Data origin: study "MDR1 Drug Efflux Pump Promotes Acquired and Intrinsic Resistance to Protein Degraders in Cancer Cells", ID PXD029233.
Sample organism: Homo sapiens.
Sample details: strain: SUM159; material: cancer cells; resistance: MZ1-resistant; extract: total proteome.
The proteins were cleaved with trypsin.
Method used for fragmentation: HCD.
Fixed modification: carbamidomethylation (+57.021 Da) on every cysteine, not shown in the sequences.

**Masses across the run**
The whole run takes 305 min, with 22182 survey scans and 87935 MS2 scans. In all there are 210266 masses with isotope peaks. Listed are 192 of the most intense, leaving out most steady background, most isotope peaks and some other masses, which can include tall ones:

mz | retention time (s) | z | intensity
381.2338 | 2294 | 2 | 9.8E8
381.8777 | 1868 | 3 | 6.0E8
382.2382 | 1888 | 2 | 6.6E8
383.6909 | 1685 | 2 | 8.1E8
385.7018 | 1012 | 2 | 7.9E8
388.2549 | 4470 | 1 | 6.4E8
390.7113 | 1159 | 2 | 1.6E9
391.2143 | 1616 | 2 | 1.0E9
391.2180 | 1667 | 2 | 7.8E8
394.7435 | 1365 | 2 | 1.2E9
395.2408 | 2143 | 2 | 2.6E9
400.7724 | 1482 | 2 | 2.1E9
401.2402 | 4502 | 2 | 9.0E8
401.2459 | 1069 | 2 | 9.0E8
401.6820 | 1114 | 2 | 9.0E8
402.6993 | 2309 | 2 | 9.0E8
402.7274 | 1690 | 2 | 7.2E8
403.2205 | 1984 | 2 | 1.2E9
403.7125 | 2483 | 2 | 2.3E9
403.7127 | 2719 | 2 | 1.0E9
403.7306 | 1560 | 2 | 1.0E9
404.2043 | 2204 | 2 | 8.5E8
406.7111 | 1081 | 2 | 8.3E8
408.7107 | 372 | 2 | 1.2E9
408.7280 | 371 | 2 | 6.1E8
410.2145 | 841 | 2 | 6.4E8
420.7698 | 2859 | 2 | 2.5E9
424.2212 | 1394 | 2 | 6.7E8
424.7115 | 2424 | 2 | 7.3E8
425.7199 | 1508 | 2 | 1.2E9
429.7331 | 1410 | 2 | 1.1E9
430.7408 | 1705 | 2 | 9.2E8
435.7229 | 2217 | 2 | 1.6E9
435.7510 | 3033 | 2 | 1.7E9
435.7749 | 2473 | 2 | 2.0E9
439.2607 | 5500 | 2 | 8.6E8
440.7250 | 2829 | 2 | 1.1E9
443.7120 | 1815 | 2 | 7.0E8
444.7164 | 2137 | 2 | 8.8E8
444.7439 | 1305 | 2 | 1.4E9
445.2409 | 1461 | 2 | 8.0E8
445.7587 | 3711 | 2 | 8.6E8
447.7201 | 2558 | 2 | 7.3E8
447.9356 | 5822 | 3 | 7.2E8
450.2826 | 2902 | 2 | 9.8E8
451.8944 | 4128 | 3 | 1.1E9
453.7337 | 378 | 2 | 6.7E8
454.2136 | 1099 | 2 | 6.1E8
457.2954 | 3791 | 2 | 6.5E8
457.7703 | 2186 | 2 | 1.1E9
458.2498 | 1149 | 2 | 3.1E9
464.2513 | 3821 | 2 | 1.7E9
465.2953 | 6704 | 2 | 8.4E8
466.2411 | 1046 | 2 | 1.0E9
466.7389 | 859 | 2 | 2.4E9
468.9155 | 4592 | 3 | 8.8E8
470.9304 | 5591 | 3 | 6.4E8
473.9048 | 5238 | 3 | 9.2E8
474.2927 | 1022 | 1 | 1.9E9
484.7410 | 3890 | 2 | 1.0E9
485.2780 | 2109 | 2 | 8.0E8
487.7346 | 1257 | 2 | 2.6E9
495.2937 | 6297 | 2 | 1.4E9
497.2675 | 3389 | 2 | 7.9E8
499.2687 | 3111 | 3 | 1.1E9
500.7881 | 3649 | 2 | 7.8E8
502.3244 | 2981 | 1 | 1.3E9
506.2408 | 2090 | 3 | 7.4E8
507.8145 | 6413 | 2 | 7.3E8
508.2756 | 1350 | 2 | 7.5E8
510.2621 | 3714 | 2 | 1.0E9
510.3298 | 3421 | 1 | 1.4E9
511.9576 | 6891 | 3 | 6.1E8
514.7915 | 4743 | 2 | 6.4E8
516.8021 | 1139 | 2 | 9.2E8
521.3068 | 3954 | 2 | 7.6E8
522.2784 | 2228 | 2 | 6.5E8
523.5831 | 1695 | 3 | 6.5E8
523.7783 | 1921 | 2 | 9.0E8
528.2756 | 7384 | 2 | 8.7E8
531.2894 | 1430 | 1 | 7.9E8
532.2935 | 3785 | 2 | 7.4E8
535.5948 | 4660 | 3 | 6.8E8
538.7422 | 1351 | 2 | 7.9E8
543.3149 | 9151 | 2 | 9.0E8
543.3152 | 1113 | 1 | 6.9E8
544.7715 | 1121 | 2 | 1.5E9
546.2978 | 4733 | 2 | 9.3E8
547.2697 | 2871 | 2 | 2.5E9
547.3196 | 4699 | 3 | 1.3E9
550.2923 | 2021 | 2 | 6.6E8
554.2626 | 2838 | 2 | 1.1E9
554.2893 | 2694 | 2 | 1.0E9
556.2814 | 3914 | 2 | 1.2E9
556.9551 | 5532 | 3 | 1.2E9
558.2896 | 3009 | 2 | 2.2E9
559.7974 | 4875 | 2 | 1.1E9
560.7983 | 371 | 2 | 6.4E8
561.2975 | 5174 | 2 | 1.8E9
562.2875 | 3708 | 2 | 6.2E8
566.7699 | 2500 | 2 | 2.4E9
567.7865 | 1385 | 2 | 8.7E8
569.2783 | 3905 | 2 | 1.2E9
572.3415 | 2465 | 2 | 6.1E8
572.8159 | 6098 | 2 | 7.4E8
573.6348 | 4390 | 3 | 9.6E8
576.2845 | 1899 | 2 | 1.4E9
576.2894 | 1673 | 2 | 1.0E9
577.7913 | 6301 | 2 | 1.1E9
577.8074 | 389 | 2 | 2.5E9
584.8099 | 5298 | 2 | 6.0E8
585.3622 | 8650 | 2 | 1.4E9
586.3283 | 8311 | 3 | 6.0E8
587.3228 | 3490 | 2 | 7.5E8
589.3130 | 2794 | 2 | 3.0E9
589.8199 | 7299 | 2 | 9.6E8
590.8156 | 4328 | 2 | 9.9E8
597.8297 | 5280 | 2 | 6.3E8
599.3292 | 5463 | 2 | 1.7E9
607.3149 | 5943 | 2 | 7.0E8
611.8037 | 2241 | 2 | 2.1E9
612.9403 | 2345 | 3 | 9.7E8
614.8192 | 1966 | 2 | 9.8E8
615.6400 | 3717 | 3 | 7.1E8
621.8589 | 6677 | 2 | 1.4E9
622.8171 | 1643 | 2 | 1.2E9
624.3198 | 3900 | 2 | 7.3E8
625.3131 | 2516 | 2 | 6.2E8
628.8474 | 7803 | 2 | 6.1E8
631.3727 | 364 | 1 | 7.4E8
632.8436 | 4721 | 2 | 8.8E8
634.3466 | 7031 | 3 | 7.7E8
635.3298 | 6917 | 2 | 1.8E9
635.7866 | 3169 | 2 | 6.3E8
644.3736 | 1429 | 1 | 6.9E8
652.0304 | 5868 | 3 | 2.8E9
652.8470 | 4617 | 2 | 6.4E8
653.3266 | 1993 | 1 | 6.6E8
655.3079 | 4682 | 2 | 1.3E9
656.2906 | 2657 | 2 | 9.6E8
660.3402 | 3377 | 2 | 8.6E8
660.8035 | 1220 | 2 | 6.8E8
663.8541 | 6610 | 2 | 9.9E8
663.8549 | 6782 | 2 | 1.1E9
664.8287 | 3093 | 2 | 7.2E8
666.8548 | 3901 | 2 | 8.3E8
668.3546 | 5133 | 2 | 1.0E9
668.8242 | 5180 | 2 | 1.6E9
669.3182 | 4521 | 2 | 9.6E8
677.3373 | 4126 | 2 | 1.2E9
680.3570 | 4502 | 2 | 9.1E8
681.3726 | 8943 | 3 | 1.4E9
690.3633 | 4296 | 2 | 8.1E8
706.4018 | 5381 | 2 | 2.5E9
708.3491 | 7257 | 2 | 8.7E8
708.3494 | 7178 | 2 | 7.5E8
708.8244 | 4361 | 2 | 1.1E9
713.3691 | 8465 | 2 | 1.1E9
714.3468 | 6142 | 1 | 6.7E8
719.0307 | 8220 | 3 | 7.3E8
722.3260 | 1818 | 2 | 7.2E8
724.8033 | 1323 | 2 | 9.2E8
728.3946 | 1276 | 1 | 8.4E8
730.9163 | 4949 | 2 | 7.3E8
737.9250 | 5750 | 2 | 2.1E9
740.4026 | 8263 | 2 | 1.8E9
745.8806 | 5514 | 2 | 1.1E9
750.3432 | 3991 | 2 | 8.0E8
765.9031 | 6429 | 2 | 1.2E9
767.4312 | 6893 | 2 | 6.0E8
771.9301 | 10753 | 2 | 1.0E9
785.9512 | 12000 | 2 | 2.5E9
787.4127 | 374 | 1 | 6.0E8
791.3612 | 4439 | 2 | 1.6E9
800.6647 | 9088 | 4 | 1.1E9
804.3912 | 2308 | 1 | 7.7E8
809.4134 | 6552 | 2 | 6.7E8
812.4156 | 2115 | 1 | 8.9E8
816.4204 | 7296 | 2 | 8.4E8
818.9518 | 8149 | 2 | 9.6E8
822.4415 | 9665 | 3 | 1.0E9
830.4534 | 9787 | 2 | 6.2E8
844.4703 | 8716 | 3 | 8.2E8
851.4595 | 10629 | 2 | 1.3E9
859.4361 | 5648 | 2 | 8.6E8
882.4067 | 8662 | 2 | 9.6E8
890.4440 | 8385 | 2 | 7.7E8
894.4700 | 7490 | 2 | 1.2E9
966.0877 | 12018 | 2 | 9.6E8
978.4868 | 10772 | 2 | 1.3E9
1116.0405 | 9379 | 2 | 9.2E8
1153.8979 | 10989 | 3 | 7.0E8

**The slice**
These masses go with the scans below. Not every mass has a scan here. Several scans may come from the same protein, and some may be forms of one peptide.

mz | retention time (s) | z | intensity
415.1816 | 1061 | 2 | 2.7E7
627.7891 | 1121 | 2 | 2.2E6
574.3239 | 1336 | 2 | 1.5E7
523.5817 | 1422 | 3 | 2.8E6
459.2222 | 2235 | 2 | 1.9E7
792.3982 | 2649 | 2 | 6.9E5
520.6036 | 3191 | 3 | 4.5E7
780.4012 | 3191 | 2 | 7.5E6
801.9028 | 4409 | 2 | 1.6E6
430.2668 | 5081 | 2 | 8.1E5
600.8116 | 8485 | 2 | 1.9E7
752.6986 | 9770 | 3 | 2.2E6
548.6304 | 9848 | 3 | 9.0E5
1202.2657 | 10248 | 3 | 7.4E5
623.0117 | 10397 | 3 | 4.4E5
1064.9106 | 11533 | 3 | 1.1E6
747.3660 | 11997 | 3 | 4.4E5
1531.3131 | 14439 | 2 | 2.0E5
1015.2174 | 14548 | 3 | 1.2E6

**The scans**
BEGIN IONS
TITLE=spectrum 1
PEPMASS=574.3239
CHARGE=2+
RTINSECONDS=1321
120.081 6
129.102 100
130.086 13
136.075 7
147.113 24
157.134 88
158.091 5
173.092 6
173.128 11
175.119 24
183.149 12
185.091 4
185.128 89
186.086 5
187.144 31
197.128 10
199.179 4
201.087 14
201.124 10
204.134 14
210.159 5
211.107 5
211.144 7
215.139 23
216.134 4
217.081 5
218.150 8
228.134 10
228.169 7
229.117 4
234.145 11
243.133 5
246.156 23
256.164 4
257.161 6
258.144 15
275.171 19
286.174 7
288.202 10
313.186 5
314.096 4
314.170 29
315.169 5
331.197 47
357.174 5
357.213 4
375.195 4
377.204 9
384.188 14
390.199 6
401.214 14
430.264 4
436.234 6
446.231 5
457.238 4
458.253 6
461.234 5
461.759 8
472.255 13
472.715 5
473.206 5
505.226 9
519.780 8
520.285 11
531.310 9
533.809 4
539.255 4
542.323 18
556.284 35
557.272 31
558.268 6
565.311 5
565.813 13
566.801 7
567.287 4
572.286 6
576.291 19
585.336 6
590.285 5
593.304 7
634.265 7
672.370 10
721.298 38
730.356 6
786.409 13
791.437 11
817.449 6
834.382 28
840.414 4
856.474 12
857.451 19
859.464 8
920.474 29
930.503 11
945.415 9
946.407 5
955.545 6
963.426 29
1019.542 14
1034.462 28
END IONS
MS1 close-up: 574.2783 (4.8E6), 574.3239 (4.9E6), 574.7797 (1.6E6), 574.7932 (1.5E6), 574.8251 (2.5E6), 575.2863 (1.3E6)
Suggested sequence: KVETLM[Oxidation]VPSK (very strong, 99%)
Protein: Kinectin (KTN1, Q86UP2)
Identified fragments:
* 129.102 = y1-H2O
* 331.197 = y3
* 920.474 = y8
* 314.170 = y3-NH3
* 147.113 = y1
* 542.323 = precursor-CH4SO^2
* 1019.542 = y9
* 565.813 = precursor-NH3^2
* 130.086 = y1-NH3
* 856.474 = y8-CH4SO
* 234.145 = y2
* 791.437 = y7
* 672.370 = y6-H2O
* 211.144 = b2-NH3
* 228.169 = b2
* 286.174 = b5^2
* 817.449 = b7
* 955.545 = y9-CH4SO
* 313.186 = y3-H2O
* 210.159 = b2-H2O
* 430.264 = y4
* 357.213 = b3
* 216.134 = y2-H2O

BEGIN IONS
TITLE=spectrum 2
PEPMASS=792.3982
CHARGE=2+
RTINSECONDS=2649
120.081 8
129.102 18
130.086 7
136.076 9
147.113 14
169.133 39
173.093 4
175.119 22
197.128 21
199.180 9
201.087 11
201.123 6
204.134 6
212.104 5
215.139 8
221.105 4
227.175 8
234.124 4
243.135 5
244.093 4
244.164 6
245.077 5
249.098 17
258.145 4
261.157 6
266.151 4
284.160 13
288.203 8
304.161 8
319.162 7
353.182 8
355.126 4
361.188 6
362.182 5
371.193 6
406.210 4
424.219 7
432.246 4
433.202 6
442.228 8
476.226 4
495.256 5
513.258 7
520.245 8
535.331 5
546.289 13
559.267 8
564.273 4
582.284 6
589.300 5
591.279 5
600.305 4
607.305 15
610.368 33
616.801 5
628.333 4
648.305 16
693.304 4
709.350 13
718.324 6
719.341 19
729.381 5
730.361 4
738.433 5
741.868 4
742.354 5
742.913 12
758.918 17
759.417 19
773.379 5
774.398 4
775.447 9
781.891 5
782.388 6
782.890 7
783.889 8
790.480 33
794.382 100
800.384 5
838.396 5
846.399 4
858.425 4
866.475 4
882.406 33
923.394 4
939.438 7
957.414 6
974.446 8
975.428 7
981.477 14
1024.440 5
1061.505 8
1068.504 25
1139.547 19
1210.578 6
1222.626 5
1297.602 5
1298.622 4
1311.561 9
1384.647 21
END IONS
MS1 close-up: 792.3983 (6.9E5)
Suggested sequence: [Gln->pyro-Glu]-QHINNQQQPPQLR (strong, 90%)
Protein: Isoform 3 of Kinesin-like protein KIF1B (KIF1B, O60333-3)
Identified fragments:
* 610.368 = y5
* 175.119 = y1
* 249.098 = b2
* 546.289 = y9-NH3^2
* 288.203 = y2
* 783.889 = precursor-NH3^2
* 974.446 = b8
* 718.324 = b6
* 957.414 = b8-NH3
* 362.182 = b3
* 738.433 = y6
* 1222.626 = y10
* 221.105 = a2
* 476.226 = b4
* 846.399 = b7
* 866.475 = y7

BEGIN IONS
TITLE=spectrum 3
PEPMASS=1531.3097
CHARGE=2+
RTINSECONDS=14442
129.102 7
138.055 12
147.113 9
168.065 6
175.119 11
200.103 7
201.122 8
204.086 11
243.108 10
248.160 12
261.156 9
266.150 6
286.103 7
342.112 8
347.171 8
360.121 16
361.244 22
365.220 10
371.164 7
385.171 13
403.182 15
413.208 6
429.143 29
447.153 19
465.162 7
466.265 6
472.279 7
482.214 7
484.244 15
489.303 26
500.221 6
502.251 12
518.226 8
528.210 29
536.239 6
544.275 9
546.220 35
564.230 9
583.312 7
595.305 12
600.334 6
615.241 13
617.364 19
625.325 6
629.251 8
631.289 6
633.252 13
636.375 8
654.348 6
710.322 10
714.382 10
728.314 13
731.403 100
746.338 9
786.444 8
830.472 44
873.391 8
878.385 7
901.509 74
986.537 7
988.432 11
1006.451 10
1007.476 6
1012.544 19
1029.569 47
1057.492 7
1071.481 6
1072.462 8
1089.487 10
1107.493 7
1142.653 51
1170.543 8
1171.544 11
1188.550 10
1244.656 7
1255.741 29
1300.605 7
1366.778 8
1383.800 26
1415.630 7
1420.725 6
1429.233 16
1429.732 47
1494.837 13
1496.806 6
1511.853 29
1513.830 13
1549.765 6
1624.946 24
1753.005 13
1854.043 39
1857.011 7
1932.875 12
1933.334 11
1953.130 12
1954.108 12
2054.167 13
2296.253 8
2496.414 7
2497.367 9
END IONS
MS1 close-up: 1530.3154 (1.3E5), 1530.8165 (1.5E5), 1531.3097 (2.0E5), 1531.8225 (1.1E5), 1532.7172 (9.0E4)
Suggested sequence: ETM[Oxidation]SVSLNQTVTQLQQLLQAVNQQLTK picked at isotope +2 (very strong, 99%)
Protein: Kinectin (KTN1, Q86UP2)
Identified fragments:
* 731.403 = y6
* 901.509 = y8
* 1142.653 = y10
* 1029.569 = y9
* 830.472 = y7
* 1854.043 = y16
* 546.220 = b5-H2O
* 1511.853 = y13
* 1255.741 = y11
* 489.303 = y4
* 1383.800 = y12
* 1624.946 = y14
* 361.244 = y3
* 617.364 = y5
* 1012.544 = y9-NH3
* 447.153 = b4-H2O
* 360.121 = b3-H2O
* 1753.005 = y15
* 2054.167 = y18
* 1494.837 = y13-NH3
* 633.252 = b6-H2O
* 248.160 = y2
* 1953.130 = y17
* 988.432 = b9-H2O
* 1089.487 = b10-H2O
* 1188.550 = b11-H2O
* 1006.451 = b9
* 714.382 = y6-NH3
* 243.108 = int. NQ
* 746.338 = b7-H2O
* 564.230 = b5
* 147.113 = y1
* 2296.253 = y20
* 201.122 = int. SL
* 1366.778 = y12-NH3
* 129.102 = y1-H2O
* 472.279 = y4-NH3
* 2496.414 = y22
* 200.103 = int. QA
* 371.164 = int. NQQ
* 1107.493 = b10
* 465.162 = b4
* 878.385 = b8
* 600.334 = y5-NH3
* 536.239 = a5

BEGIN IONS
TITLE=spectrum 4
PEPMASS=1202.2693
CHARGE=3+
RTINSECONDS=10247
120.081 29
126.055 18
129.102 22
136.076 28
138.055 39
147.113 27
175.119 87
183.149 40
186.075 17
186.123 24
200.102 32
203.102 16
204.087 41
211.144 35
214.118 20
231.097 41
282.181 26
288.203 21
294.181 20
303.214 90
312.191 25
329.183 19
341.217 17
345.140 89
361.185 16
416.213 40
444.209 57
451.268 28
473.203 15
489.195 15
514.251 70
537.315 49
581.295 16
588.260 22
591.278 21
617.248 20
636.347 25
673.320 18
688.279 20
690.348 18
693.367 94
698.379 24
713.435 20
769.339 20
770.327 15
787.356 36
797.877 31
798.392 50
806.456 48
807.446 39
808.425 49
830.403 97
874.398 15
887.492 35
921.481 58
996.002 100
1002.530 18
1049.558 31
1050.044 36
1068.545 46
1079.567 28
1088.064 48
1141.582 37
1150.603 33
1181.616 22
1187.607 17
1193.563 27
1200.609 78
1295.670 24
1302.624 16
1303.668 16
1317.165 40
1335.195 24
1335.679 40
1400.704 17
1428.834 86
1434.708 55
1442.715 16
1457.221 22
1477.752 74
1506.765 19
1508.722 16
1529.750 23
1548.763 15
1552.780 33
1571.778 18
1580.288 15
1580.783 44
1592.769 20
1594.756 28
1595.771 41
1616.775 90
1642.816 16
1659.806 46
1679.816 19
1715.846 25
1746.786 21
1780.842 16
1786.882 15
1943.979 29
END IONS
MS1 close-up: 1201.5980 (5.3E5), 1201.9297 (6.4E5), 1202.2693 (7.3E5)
Suggested sequence: TENVFVDEPLIHATTYIPLM[Oxidation]DNADSSPVVDKR picked at isotope +2 (strong, 90%)
Protein: Kinectin (KTN1, Q86UP2)
Identified fragments:
* 830.403 = y15^2
* 303.214 = y2
* 345.140 = b3
* 175.119 = y1
* 444.209 = b4
* 1659.806 = y15
* 1068.545 = b19-H2O^2
* 1580.783 = y28^2 isotope
* 231.097 = b2
* 416.213 = a4
* 787.356 = b7-H2O
* 887.492 = y8
* 120.081 = immonium F
* 1943.979 = b17
* 136.076 = immonium Y
* 1335.195 = y24^2
* 1457.221 = y26^2
* 591.278 = b5
* 713.435 = y6
* 1506.765 = y27^2
* 1571.778 = y28-NH3^2
* 673.320 = b6-NH3
* 1002.530 = y9
* 690.348 = b6
* 1187.607 = y11
* 361.185 = int. NVF
* 1302.624 = y12
* 203.102 = a2
* 1548.763 = b14-H2O
* 473.203 = int. PLM[Oxidation]D
* 1580.288 = y28^2

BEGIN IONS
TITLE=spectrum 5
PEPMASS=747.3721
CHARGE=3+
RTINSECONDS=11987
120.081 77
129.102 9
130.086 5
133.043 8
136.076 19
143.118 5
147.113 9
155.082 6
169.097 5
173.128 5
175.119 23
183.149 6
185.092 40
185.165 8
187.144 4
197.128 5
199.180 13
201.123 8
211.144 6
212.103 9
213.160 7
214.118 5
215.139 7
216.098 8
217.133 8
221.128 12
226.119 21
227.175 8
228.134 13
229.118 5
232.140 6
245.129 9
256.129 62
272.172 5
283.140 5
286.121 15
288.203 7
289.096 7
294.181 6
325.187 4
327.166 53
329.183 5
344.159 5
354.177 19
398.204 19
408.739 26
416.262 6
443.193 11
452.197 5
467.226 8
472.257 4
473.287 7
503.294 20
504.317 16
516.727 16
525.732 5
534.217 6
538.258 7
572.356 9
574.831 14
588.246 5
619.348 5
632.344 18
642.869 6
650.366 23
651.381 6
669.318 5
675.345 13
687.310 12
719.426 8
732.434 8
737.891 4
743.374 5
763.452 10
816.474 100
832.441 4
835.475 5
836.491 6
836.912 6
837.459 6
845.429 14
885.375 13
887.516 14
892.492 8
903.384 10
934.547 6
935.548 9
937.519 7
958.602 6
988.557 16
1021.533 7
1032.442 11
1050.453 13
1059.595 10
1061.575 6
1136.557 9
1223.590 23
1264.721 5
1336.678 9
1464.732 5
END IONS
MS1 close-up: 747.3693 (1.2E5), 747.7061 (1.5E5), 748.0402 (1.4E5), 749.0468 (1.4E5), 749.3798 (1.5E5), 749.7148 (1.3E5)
Suggested sequence: NPSAM[Oxidation]AVESFMATAPFVQIGR (strong, 90%)
Protein: Transmembrane protein 43 (TMEM43, Q9BTV4)
Identified fragments:
* 816.474 = y7
* 120.081 = immonium F
* 256.129 = int. PSA
* 408.739 = y7^2
* 175.119 = y1
* 988.557 = y9
* 887.516 = y8
* 1050.453 = b10
* 885.375 = b9-H2O
* 687.310 = b7
* 1032.442 = b10-H2O
* 903.384 = b9
* 1059.595 = y10
* 572.356 = y5
* 212.103 = b2
* 719.426 = y6
* 473.287 = y4
* 232.140 = y2
* 588.246 = b6
* 472.257 = int. PFVQ

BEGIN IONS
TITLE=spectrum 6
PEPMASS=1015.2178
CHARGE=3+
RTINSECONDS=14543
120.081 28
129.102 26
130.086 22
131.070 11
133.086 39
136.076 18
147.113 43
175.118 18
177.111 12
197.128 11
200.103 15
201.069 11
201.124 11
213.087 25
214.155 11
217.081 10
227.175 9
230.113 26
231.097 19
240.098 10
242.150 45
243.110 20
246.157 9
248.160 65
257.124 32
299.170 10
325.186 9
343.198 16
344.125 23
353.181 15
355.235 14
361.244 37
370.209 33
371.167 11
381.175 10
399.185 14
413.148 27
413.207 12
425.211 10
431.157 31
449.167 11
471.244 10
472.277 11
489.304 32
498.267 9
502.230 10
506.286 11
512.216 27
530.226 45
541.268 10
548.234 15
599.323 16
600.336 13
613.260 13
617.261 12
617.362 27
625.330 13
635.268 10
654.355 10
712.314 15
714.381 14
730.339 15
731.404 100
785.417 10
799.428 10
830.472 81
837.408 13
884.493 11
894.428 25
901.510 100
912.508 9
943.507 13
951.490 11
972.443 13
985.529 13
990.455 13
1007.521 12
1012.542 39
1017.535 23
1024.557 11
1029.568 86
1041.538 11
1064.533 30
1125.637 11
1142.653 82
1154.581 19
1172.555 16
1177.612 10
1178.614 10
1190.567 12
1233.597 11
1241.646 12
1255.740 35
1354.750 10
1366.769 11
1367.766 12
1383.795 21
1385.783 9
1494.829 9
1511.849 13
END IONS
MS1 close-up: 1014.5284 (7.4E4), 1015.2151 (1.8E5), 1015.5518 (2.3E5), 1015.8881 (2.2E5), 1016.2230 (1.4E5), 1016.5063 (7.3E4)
Suggested sequence: ETMSVSLNQTVTQLQQLLQAVNQQLTK (strong, 90%)
Protein: Kinectin (KTN1, Q86UP2)
Identified fragments:
* 731.404 = y6
* 901.510 = y8
* 1029.568 = y9
* 1142.653 = y10
* 830.472 = y7
* 248.160 = y2
* 242.150 = int. QL
* 530.226 = b5-H2O
* 147.113 = y1
* 1012.542 = y9-NH3
* 361.244 = y3
* 1255.740 = y11
* 370.209 = int. QLQ
* 257.124 = int. QQ
* 489.304 = y4
* 431.157 = b4-H2O
* 617.362 = y5
* 230.113 = int. QT
* 129.102 = y1-H2O
* 213.087 = b2-H2O
* 344.125 = b3-H2O
* 130.086 = y1-NH3
* 1383.795 = y12
* 243.110 = int. NQ
* 231.097 = b2
* 1172.555 = b11-H2O
* 343.198 = int. TQL
* 730.339 = b7-H2O
* 548.234 = b5
* 200.103 = int. QA
* 355.235 = int. QLL
* 714.381 = y6-NH3
* 972.443 = b9-H2O
* 600.336 = y5-NH3
* 1511.849 = y13
* 990.455 = b9
* 617.261 = b6-H2O
* 1190.567 = b11
* 1367.766 = y12-NH3 isotope
* 472.277 = y4-NH3
* 371.167 = int. NQQ
* 449.167 = b4
* 1366.769 = y12-NH3
* 214.155 = int. QL-CO
* 506.286 = y9-H2O^2
* 201.124 = int. SL
* 299.170 = int. QAV
* 635.268 = b6
* 1494.829 = y13-NH3
* 325.186 = int. TQL-H2O
* 498.267 = int. QLQQ
* 227.175 = int. LL

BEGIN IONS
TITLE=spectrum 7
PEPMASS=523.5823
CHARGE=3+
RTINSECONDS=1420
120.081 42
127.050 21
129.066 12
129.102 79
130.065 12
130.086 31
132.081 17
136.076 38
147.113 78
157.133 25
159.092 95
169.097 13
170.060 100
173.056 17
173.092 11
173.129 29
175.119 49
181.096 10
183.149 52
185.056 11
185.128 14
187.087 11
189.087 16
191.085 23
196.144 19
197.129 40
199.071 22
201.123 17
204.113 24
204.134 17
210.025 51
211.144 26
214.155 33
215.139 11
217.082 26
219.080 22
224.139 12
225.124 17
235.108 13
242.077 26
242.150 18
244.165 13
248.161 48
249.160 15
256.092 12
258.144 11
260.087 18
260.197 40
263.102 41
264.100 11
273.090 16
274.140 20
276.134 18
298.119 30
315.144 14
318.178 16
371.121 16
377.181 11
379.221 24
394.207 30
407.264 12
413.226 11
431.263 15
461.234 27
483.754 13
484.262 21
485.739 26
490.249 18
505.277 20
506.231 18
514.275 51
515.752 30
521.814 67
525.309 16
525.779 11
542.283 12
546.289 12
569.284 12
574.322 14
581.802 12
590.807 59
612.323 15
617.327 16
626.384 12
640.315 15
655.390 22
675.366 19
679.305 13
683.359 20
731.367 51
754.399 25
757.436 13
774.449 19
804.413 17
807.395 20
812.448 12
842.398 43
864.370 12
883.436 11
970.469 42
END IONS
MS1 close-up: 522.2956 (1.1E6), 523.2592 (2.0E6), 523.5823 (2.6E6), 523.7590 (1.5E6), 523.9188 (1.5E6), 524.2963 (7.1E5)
Suggested sequence: GDSEPLSEAAQAHTR (very strong, 99%)
Protein: E3 ubiquitin-protein ligase BRE1B (RNF40, O75150)
Identified fragments:
* 590.807 = y11^2
* 175.119 = y1
* 970.469 = y9
* 485.739 = y9^2
* 242.077 = b3-H2O
* 754.399 = y7
* 484.262 = y4
* 683.359 = y6
* 260.087 = b3
* 173.056 = b2
* 371.121 = b4-H2O
* 612.323 = y5
* 581.802 = y11-H2O^2
* 542.283 = y10^2
* 883.436 = y8
* 413.226 = y3
Likely also present: WQNADLNGK/2 at m/z 523.26, with y1 147.113, y2 204.134, b2 315.144, y3 318.178, y4 431.263, y5 546.289, y6 617.327, y7 731.367

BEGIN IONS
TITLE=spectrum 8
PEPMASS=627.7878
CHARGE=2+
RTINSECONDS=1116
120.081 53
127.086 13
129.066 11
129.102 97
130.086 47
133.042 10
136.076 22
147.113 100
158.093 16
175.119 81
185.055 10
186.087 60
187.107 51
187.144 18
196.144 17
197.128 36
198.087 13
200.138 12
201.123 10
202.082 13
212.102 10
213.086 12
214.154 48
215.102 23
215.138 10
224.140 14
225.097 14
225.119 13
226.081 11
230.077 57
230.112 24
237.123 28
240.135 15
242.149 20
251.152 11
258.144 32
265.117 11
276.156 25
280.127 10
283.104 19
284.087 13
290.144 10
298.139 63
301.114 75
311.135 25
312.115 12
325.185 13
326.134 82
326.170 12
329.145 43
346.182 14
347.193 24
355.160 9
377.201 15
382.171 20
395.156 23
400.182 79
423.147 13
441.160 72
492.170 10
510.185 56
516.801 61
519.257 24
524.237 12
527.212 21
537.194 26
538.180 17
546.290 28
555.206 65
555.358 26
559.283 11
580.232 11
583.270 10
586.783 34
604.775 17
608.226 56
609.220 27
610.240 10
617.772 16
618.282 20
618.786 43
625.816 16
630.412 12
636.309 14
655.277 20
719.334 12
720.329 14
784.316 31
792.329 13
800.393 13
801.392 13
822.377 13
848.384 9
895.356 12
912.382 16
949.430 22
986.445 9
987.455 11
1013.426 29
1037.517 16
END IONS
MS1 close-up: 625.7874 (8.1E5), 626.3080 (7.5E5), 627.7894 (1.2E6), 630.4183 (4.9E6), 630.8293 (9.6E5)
Suggested sequence: QLTQEMM[Oxidation]TEK (strong, 90%); else QLTQEM[Oxidation]MTEK (very weak, 5%)
Protein: Kinectin (KTN1, Q86UP2)
Identified fragments under the best match:
* 147.113 = y1
* 129.102 = y1-H2O
* 214.154 = a2
* 130.086 = y1-NH3
* 618.786 = precursor-H2O^2
* 258.144 = y2-H2O
* 784.316 = y6
* 1013.426 = y8
* 276.156 = y2
* 949.430 = y8-CH4SO
* 242.149 = b2
* 655.277 = y5
* 912.382 = y7
* 377.201 = y3
* 224.140 = b2-H2O
* 325.185 = b3-H2O
* 895.356 = y7-NH3
* 326.170 = b3-NH3
* 524.237 = y4
* 583.270 = b5-NH3
* 848.384 = y7-CH4SO

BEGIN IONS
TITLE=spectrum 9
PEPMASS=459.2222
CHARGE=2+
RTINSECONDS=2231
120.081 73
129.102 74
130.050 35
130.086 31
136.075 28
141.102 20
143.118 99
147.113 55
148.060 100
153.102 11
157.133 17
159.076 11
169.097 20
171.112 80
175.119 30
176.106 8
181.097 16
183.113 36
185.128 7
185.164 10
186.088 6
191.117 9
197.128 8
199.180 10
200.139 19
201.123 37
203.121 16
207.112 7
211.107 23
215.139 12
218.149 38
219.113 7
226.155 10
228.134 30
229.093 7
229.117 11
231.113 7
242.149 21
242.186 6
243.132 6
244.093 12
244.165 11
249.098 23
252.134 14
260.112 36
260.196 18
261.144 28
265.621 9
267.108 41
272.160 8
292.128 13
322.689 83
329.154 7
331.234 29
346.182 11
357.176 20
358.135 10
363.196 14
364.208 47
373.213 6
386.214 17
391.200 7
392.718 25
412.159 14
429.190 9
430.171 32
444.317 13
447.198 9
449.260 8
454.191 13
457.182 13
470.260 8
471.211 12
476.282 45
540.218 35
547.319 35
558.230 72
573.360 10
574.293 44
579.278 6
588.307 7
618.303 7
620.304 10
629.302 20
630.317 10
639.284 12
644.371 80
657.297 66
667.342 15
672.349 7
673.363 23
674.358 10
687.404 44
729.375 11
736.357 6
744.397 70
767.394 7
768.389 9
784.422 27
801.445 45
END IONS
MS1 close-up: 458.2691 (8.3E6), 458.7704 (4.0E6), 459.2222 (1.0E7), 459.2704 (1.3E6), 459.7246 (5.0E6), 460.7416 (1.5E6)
Suggested sequence: EHYQVLE (very strong, 99%)
Protein: Kinectin (KTN1, Q86UP2)
Identified fragments:
* 148.060 = y1
* 558.230 = b4
* 657.297 = b5
* 267.108 = b2
* 130.050 = y1-H2O
* 540.218 = b4-H2O
* 430.171 = b3
* 136.075 = immonium Y
* 261.144 = y2
* 249.098 = b2-H2O
* 629.302 = a5
* 412.159 = b3-H2O
* 639.284 = b5-H2O
* 429.190 = int. HYQ
* 470.260 = y4-H2O
* 329.154 = b5^2
* 391.200 = int. YQV
* 243.132 = y2-H2O

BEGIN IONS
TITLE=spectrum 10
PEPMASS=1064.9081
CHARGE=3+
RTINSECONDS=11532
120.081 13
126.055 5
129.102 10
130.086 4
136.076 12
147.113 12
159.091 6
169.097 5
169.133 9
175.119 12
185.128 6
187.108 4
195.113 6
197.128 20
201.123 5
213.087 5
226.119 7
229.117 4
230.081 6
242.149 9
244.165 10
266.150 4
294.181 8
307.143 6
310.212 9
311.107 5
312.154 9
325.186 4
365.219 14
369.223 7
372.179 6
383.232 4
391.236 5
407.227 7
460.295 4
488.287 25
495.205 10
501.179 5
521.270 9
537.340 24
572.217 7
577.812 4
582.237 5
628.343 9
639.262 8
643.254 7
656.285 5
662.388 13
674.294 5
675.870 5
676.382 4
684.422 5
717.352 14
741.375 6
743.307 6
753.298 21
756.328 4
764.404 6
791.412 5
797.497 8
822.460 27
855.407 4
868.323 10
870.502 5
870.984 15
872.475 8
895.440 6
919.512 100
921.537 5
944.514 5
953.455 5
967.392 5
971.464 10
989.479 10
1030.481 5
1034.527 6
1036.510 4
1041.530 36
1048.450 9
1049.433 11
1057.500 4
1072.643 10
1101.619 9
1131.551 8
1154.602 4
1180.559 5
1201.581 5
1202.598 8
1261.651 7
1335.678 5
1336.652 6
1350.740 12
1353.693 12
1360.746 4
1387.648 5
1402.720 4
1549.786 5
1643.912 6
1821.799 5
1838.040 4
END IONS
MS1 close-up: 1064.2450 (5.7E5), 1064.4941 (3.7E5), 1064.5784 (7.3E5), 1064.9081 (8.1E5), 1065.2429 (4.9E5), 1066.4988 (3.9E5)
Suggested sequence: VSTETSSPLSPPAVPPPPVPVLPGAVPSQTER picked at isotope +2 (strong, 90%)
Protein: Ras and Rab interactor 1 (RIN1, Q13671)
Identified fragments:
* 919.512 = y18^2
* 1041.530 = y10
* 822.460 = y16^2
* 488.287 = int. PPPPV
* 870.984 = y17^2
* 717.352 = y6
* 365.219 = int. PPAV
* 1353.693 = b14
* 175.119 = y1
* 1350.740 = y13
* 971.464 = b10-H2O
* 989.479 = b10
* 1101.619 = y22^2
* 521.270 = y10^2
* 310.212 = int. PVL
* 294.181 = int. VPP
* 226.119 = int. PGA
* 1643.912 = y16
* 675.870 = y13^2
* 674.294 = b7-H2O
* 391.236 = int. VPPP
* 1335.678 = b14-H2O
* 169.097 = b2-H2O
* 325.186 = int. PGAV
* 187.108 = b2
* 266.150 = int. PPA
* 577.812 = y11^2

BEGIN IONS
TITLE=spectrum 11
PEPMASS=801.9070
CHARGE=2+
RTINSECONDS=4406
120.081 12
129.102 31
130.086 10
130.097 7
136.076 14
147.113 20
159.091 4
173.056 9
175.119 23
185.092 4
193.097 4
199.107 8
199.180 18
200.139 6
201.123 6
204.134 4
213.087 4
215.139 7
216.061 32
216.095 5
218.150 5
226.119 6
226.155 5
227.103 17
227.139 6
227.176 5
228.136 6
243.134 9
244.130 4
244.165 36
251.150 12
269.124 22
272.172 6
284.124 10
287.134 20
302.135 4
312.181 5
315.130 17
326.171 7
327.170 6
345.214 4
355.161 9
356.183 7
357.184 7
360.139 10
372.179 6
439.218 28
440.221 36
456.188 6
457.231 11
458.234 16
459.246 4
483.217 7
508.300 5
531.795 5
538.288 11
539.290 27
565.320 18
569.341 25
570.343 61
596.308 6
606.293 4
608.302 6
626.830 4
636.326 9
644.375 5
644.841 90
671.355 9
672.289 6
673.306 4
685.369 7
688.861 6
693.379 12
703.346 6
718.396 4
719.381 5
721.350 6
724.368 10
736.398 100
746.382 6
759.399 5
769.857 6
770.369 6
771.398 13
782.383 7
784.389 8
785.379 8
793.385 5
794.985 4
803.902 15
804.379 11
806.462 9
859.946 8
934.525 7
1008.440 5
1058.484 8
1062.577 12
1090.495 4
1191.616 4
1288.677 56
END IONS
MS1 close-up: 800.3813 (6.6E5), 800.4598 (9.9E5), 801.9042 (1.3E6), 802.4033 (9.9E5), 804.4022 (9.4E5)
Suggested sequence: [Carbamyl]-DGVPEGAQLQGPVHR (moderate, 65%)
Protein: Y-box-binding protein 3 (YBX3, P16989), if the peptide is right
Identified fragments:
* 644.841 = y12^2
* 1288.677 = y12
* 216.061 = b2
* 175.119 = y1
* 287.134 = a3
* 565.320 = y5
* 315.130 = b3
* 1062.577 = y10
* 693.379 = y6
* 284.124 = int. PEG
* 355.161 = int. PEGA
* 806.462 = y7
* 636.326 = y12-NH3^2
* 326.171 = int. VPE
* 934.525 = y8
* 685.369 = y13-H2O^2
* 483.217 = int. PEGAQ
* 531.795 = y10^2
* 312.181 = y2
* 793.385 = precursor-NH3^2
* 508.300 = y4
* 1191.616 = y11

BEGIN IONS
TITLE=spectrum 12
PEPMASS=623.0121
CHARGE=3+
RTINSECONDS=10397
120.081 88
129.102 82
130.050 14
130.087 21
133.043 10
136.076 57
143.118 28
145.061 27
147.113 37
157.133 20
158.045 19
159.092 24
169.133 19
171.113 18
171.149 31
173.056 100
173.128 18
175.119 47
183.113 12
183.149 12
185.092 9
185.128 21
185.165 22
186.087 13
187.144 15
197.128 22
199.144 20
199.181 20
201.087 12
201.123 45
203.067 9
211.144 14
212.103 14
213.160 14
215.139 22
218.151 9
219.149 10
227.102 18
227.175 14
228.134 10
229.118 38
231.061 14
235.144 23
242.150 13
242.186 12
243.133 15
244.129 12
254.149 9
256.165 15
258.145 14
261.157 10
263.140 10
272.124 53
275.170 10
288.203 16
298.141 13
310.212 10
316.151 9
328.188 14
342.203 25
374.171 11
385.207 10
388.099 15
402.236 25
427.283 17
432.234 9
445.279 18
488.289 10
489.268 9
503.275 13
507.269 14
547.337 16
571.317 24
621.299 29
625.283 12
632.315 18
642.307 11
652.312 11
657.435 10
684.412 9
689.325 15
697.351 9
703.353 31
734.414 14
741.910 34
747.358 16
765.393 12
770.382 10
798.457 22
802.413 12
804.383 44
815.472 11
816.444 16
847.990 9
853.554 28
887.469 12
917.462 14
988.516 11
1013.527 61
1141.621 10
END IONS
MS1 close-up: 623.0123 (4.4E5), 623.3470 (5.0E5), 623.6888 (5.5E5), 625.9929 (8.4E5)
Suggested sequence: [Carbamyl]-EVIDLLKPDQVEGIQK (strong, 90%)
Protein: Kinectin (KTN1, Q86UP2)
Identified fragments:
* 173.056 = b1
* 129.102 = y1-H2O
* 1013.527 = y9
* 272.124 = b2
* 147.113 = y1
* 741.910 = y13^2
* 703.353 = b12-NH3^2
* 145.061 = a1
* 342.203 = int. IDL
* 571.317 = y10^2
* 798.457 = y14^2
* 130.087 = y1-NH3
* 445.279 = y4
* 507.269 = y9^2
* 258.145 = y2-NH3
* 328.188 = y6-H2O^2
* 244.129 = a2
* 1141.621 = y10
* 385.207 = b3
* 275.170 = y2
* 847.990 = y15^2

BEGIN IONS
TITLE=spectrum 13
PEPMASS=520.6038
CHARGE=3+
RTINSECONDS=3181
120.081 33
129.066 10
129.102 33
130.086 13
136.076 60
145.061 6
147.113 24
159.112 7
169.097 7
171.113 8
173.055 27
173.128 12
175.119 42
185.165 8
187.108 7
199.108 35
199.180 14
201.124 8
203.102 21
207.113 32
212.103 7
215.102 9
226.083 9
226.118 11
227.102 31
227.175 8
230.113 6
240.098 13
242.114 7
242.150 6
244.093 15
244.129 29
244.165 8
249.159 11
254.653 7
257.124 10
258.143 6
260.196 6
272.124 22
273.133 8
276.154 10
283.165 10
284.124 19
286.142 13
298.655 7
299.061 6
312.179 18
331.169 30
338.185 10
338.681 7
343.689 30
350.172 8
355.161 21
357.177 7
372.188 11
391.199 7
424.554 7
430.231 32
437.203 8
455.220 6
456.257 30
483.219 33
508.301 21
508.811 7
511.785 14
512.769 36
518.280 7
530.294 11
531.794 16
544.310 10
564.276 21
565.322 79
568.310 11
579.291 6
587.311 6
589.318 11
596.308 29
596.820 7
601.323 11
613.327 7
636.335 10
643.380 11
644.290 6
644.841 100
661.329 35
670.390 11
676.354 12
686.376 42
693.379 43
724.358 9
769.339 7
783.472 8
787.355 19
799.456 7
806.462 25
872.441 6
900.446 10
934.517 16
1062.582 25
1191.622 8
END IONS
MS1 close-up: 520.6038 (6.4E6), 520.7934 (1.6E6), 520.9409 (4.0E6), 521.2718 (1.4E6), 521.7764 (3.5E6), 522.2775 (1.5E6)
Suggested sequence: DGVPEGAQLQGPVHR (very strong, 99%)
Protein: Y-box-binding protein 3 (YBX3, P16989)
Identified fragments:
* 644.841 = y12^2
* 565.322 = y5
* 693.379 = y6
* 175.119 = y1
* 483.219 = int. PEGAQ
* 430.231 = y12^3
* 244.129 = a3
* 173.055 = b2
* 1062.582 = y10
* 806.462 = y7
* 272.124 = b3
* 355.161 = int. PEGA
* 508.301 = y4
* 284.124 = int. PEG
* 312.179 = y2
* 531.794 = y10^2
* 934.517 = y8
* 676.354 = y6-NH3
* 257.124 = int. GAQ
* 283.165 = y5^2
* 1191.622 = y11
* 254.653 = y4^2
* 338.681 = y6-NH3^2
* 145.061 = a2
* 587.311 = y11-H2O^2

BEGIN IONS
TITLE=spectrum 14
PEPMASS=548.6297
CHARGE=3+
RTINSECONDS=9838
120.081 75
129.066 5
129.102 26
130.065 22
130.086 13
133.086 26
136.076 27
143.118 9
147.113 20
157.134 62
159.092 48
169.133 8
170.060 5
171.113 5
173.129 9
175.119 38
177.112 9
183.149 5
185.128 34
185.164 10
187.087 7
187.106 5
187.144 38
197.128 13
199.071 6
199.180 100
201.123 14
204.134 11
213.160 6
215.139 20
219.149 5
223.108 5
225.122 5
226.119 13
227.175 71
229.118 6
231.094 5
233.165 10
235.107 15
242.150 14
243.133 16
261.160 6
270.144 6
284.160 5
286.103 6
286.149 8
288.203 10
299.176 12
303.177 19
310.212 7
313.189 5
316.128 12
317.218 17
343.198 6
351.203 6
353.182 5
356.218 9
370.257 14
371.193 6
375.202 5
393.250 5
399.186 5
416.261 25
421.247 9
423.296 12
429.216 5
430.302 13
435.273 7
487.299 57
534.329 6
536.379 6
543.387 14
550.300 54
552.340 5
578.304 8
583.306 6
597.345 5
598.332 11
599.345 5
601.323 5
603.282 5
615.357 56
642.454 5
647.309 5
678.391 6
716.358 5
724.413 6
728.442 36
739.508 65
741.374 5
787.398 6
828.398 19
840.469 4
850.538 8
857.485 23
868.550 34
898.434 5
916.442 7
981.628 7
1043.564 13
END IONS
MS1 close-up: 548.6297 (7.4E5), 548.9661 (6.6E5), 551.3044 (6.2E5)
Suggested sequence: ALESSLWELQALQR (very strong, 99%)
Protein: Nucleolar complex protein 4 homolog (NOC4L, Q9BVI4)
Identified fragments:
* 157.134 = a2
* 487.299 = y4
* 615.357 = y5
* 159.092 = immonium W
* 175.119 = y1
* 728.442 = y6
* 185.128 = b2
* 416.261 = y3
* 857.485 = y7
* 303.177 = y2
* 1043.564 = y8
* 598.332 = y5-NH3
* 286.149 = y2-NH3
* 916.442 = b8
* 787.398 = b7
* 371.193 = int. ELQ
* 583.306 = b6-H2O
* 601.323 = b6
* 313.189 = int. LQA
* 898.434 = b8-H2O
* 429.216 = int. LWE
* 353.182 = int. ELQ-H2O
Likely also present: LLEPVLLLGK/2 at m/z 547.86, with y1 147.113, y2 204.134, b2 227.175, y3 317.218, b3 356.218, y4 430.302, y5 543.387, b5 552.340, y6 642.454, y7 739.508, y8 868.550, y9 981.628

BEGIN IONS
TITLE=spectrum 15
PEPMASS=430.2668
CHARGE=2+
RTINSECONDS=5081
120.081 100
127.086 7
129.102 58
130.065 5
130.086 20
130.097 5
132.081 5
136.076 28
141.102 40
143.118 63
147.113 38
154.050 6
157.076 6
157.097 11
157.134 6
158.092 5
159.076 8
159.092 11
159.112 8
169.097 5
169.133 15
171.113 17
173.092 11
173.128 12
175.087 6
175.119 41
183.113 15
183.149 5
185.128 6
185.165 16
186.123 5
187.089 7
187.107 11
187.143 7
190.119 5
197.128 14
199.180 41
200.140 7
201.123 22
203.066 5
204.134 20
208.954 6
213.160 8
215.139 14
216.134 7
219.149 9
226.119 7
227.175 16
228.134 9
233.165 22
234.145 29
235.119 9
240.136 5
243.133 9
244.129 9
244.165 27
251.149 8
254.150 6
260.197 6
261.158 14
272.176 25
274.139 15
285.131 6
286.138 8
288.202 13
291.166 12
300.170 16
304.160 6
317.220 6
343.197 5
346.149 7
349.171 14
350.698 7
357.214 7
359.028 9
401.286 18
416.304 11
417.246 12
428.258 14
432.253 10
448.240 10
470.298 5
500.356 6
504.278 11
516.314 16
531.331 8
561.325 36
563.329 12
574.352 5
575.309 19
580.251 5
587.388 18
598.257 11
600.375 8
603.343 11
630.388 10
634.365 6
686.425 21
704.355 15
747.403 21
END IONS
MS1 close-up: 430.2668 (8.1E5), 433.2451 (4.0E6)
Suggested sequence: GLVSIKDK (strong, 85%)
Protein: Zinc-regulated GTPase metalloprotein activator 1E (ZNG1E, Q5RIA9) (or a close relative)
Identified fragments:
* 143.118 = a2
* 129.102 = y1-H2O
* 147.113 = y1
* 130.086 = y1-NH3
* 171.113 = b2
* 244.129 = y2-H2O
* 357.214 = b4
* 470.298 = b5

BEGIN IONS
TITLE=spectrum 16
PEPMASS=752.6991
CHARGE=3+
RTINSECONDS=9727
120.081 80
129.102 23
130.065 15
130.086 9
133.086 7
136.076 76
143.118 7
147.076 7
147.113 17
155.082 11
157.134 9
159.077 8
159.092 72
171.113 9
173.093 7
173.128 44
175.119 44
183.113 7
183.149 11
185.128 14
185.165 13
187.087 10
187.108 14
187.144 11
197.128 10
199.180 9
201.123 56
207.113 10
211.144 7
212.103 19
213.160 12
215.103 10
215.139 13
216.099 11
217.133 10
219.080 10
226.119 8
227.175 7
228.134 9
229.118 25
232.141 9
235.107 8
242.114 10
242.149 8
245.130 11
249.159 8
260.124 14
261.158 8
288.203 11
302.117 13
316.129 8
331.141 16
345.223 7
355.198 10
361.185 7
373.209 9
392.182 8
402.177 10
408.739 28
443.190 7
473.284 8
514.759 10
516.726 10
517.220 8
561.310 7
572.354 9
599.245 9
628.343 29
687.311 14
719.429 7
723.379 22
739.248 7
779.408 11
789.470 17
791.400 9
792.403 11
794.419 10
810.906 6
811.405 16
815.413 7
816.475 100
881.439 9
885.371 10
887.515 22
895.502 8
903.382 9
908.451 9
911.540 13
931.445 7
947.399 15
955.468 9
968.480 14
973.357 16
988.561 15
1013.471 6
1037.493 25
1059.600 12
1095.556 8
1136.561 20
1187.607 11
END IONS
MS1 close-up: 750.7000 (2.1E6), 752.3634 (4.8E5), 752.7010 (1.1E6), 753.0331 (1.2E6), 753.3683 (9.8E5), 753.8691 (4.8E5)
Against scan 5, the neutral mass is about 15.98 Da heavier. The peaks in common include scan 5's y4, y5, y6, y7, y7^2, y8, y9 and y10.
Suggested sequence: NPSAM[Oxidation]AVESFM[Oxidation]ATAPFVQIGR (very strong, 99%)
Protein: Transmembrane protein 43 (TMEM43, Q9BTV4)
Identified fragments:
* 816.475 = y7
* 120.081 = immonium F
* 175.119 = y1
* 408.739 = y7^2
* 887.515 = y8
* 212.103 = b2
* 988.561 = y9
* 687.311 = b7
* 1059.600 = y10
* 885.371 = b9-H2O
* 572.354 = y5
* 232.141 = y2
* 903.382 = b9
* 473.284 = y4
* 719.429 = y6
* 345.223 = y3

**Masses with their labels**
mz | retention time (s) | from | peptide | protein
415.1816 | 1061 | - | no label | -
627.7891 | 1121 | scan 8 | QLTQEMM[Oxidation]TEK (site uncertain) | KTN1
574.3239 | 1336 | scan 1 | KVETLM[Oxidation]VPSK | KTN1
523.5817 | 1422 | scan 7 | GDSEPLSEAAQAHTR | RNF40
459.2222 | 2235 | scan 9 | EHYQVLE | KTN1
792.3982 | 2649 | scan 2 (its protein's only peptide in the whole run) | [Gln->pyro-Glu]-QHINNQQQPPQLR | KIF1B (rests on one peptide)
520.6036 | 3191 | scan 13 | DGVPEGAQLQGPVHR | YBX3
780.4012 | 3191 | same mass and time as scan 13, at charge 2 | DGVPEGAQLQGPVHR | YBX3
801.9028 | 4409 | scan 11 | [Carbamyl]-DGVPEGAQLQGPVHR (uncertain) | YBX3, if the peptide is right
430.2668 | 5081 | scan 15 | GLVSIKDK | ZNG1E (or a close relative)
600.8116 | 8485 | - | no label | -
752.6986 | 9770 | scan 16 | NPSAM[Oxidation]AVESFM[Oxidation]ATAPFVQIGR | TMEM43
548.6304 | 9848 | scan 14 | ALESSLWELQALQR | NOC4L
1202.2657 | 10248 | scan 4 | TENVFVDEPLIHATTYIPLM[Oxidation]DNADSSPVVDKR picked at isotope +2 | KTN1
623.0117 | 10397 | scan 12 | [Carbamyl]-EVIDLLKPDQVEGIQK | KTN1
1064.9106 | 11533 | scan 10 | VSTETSSPLSPPAVPPPPVPVLPGAVPSQTER picked at isotope +2 | RIN1
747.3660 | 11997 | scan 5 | NPSAM[Oxidation]AVESFMATAPFVQIGR | TMEM43
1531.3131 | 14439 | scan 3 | ETM[Oxidation]SVSLNQTVTQLQQLLQAVNQQLTK picked at isotope +2 | KTN1
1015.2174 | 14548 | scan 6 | ETMSVSLNQTVTQLQQLLQAVNQQLTK | KTN1

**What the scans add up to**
- Scans 1, 3, 4, 6, 8, 9 and 12: 6 peptides of Kinectin (KTN1, Q86UP2). These scans cover residues 180-189, 218-265, 357-366, 1322-1348 and 1351-1357 of its 1357 residues.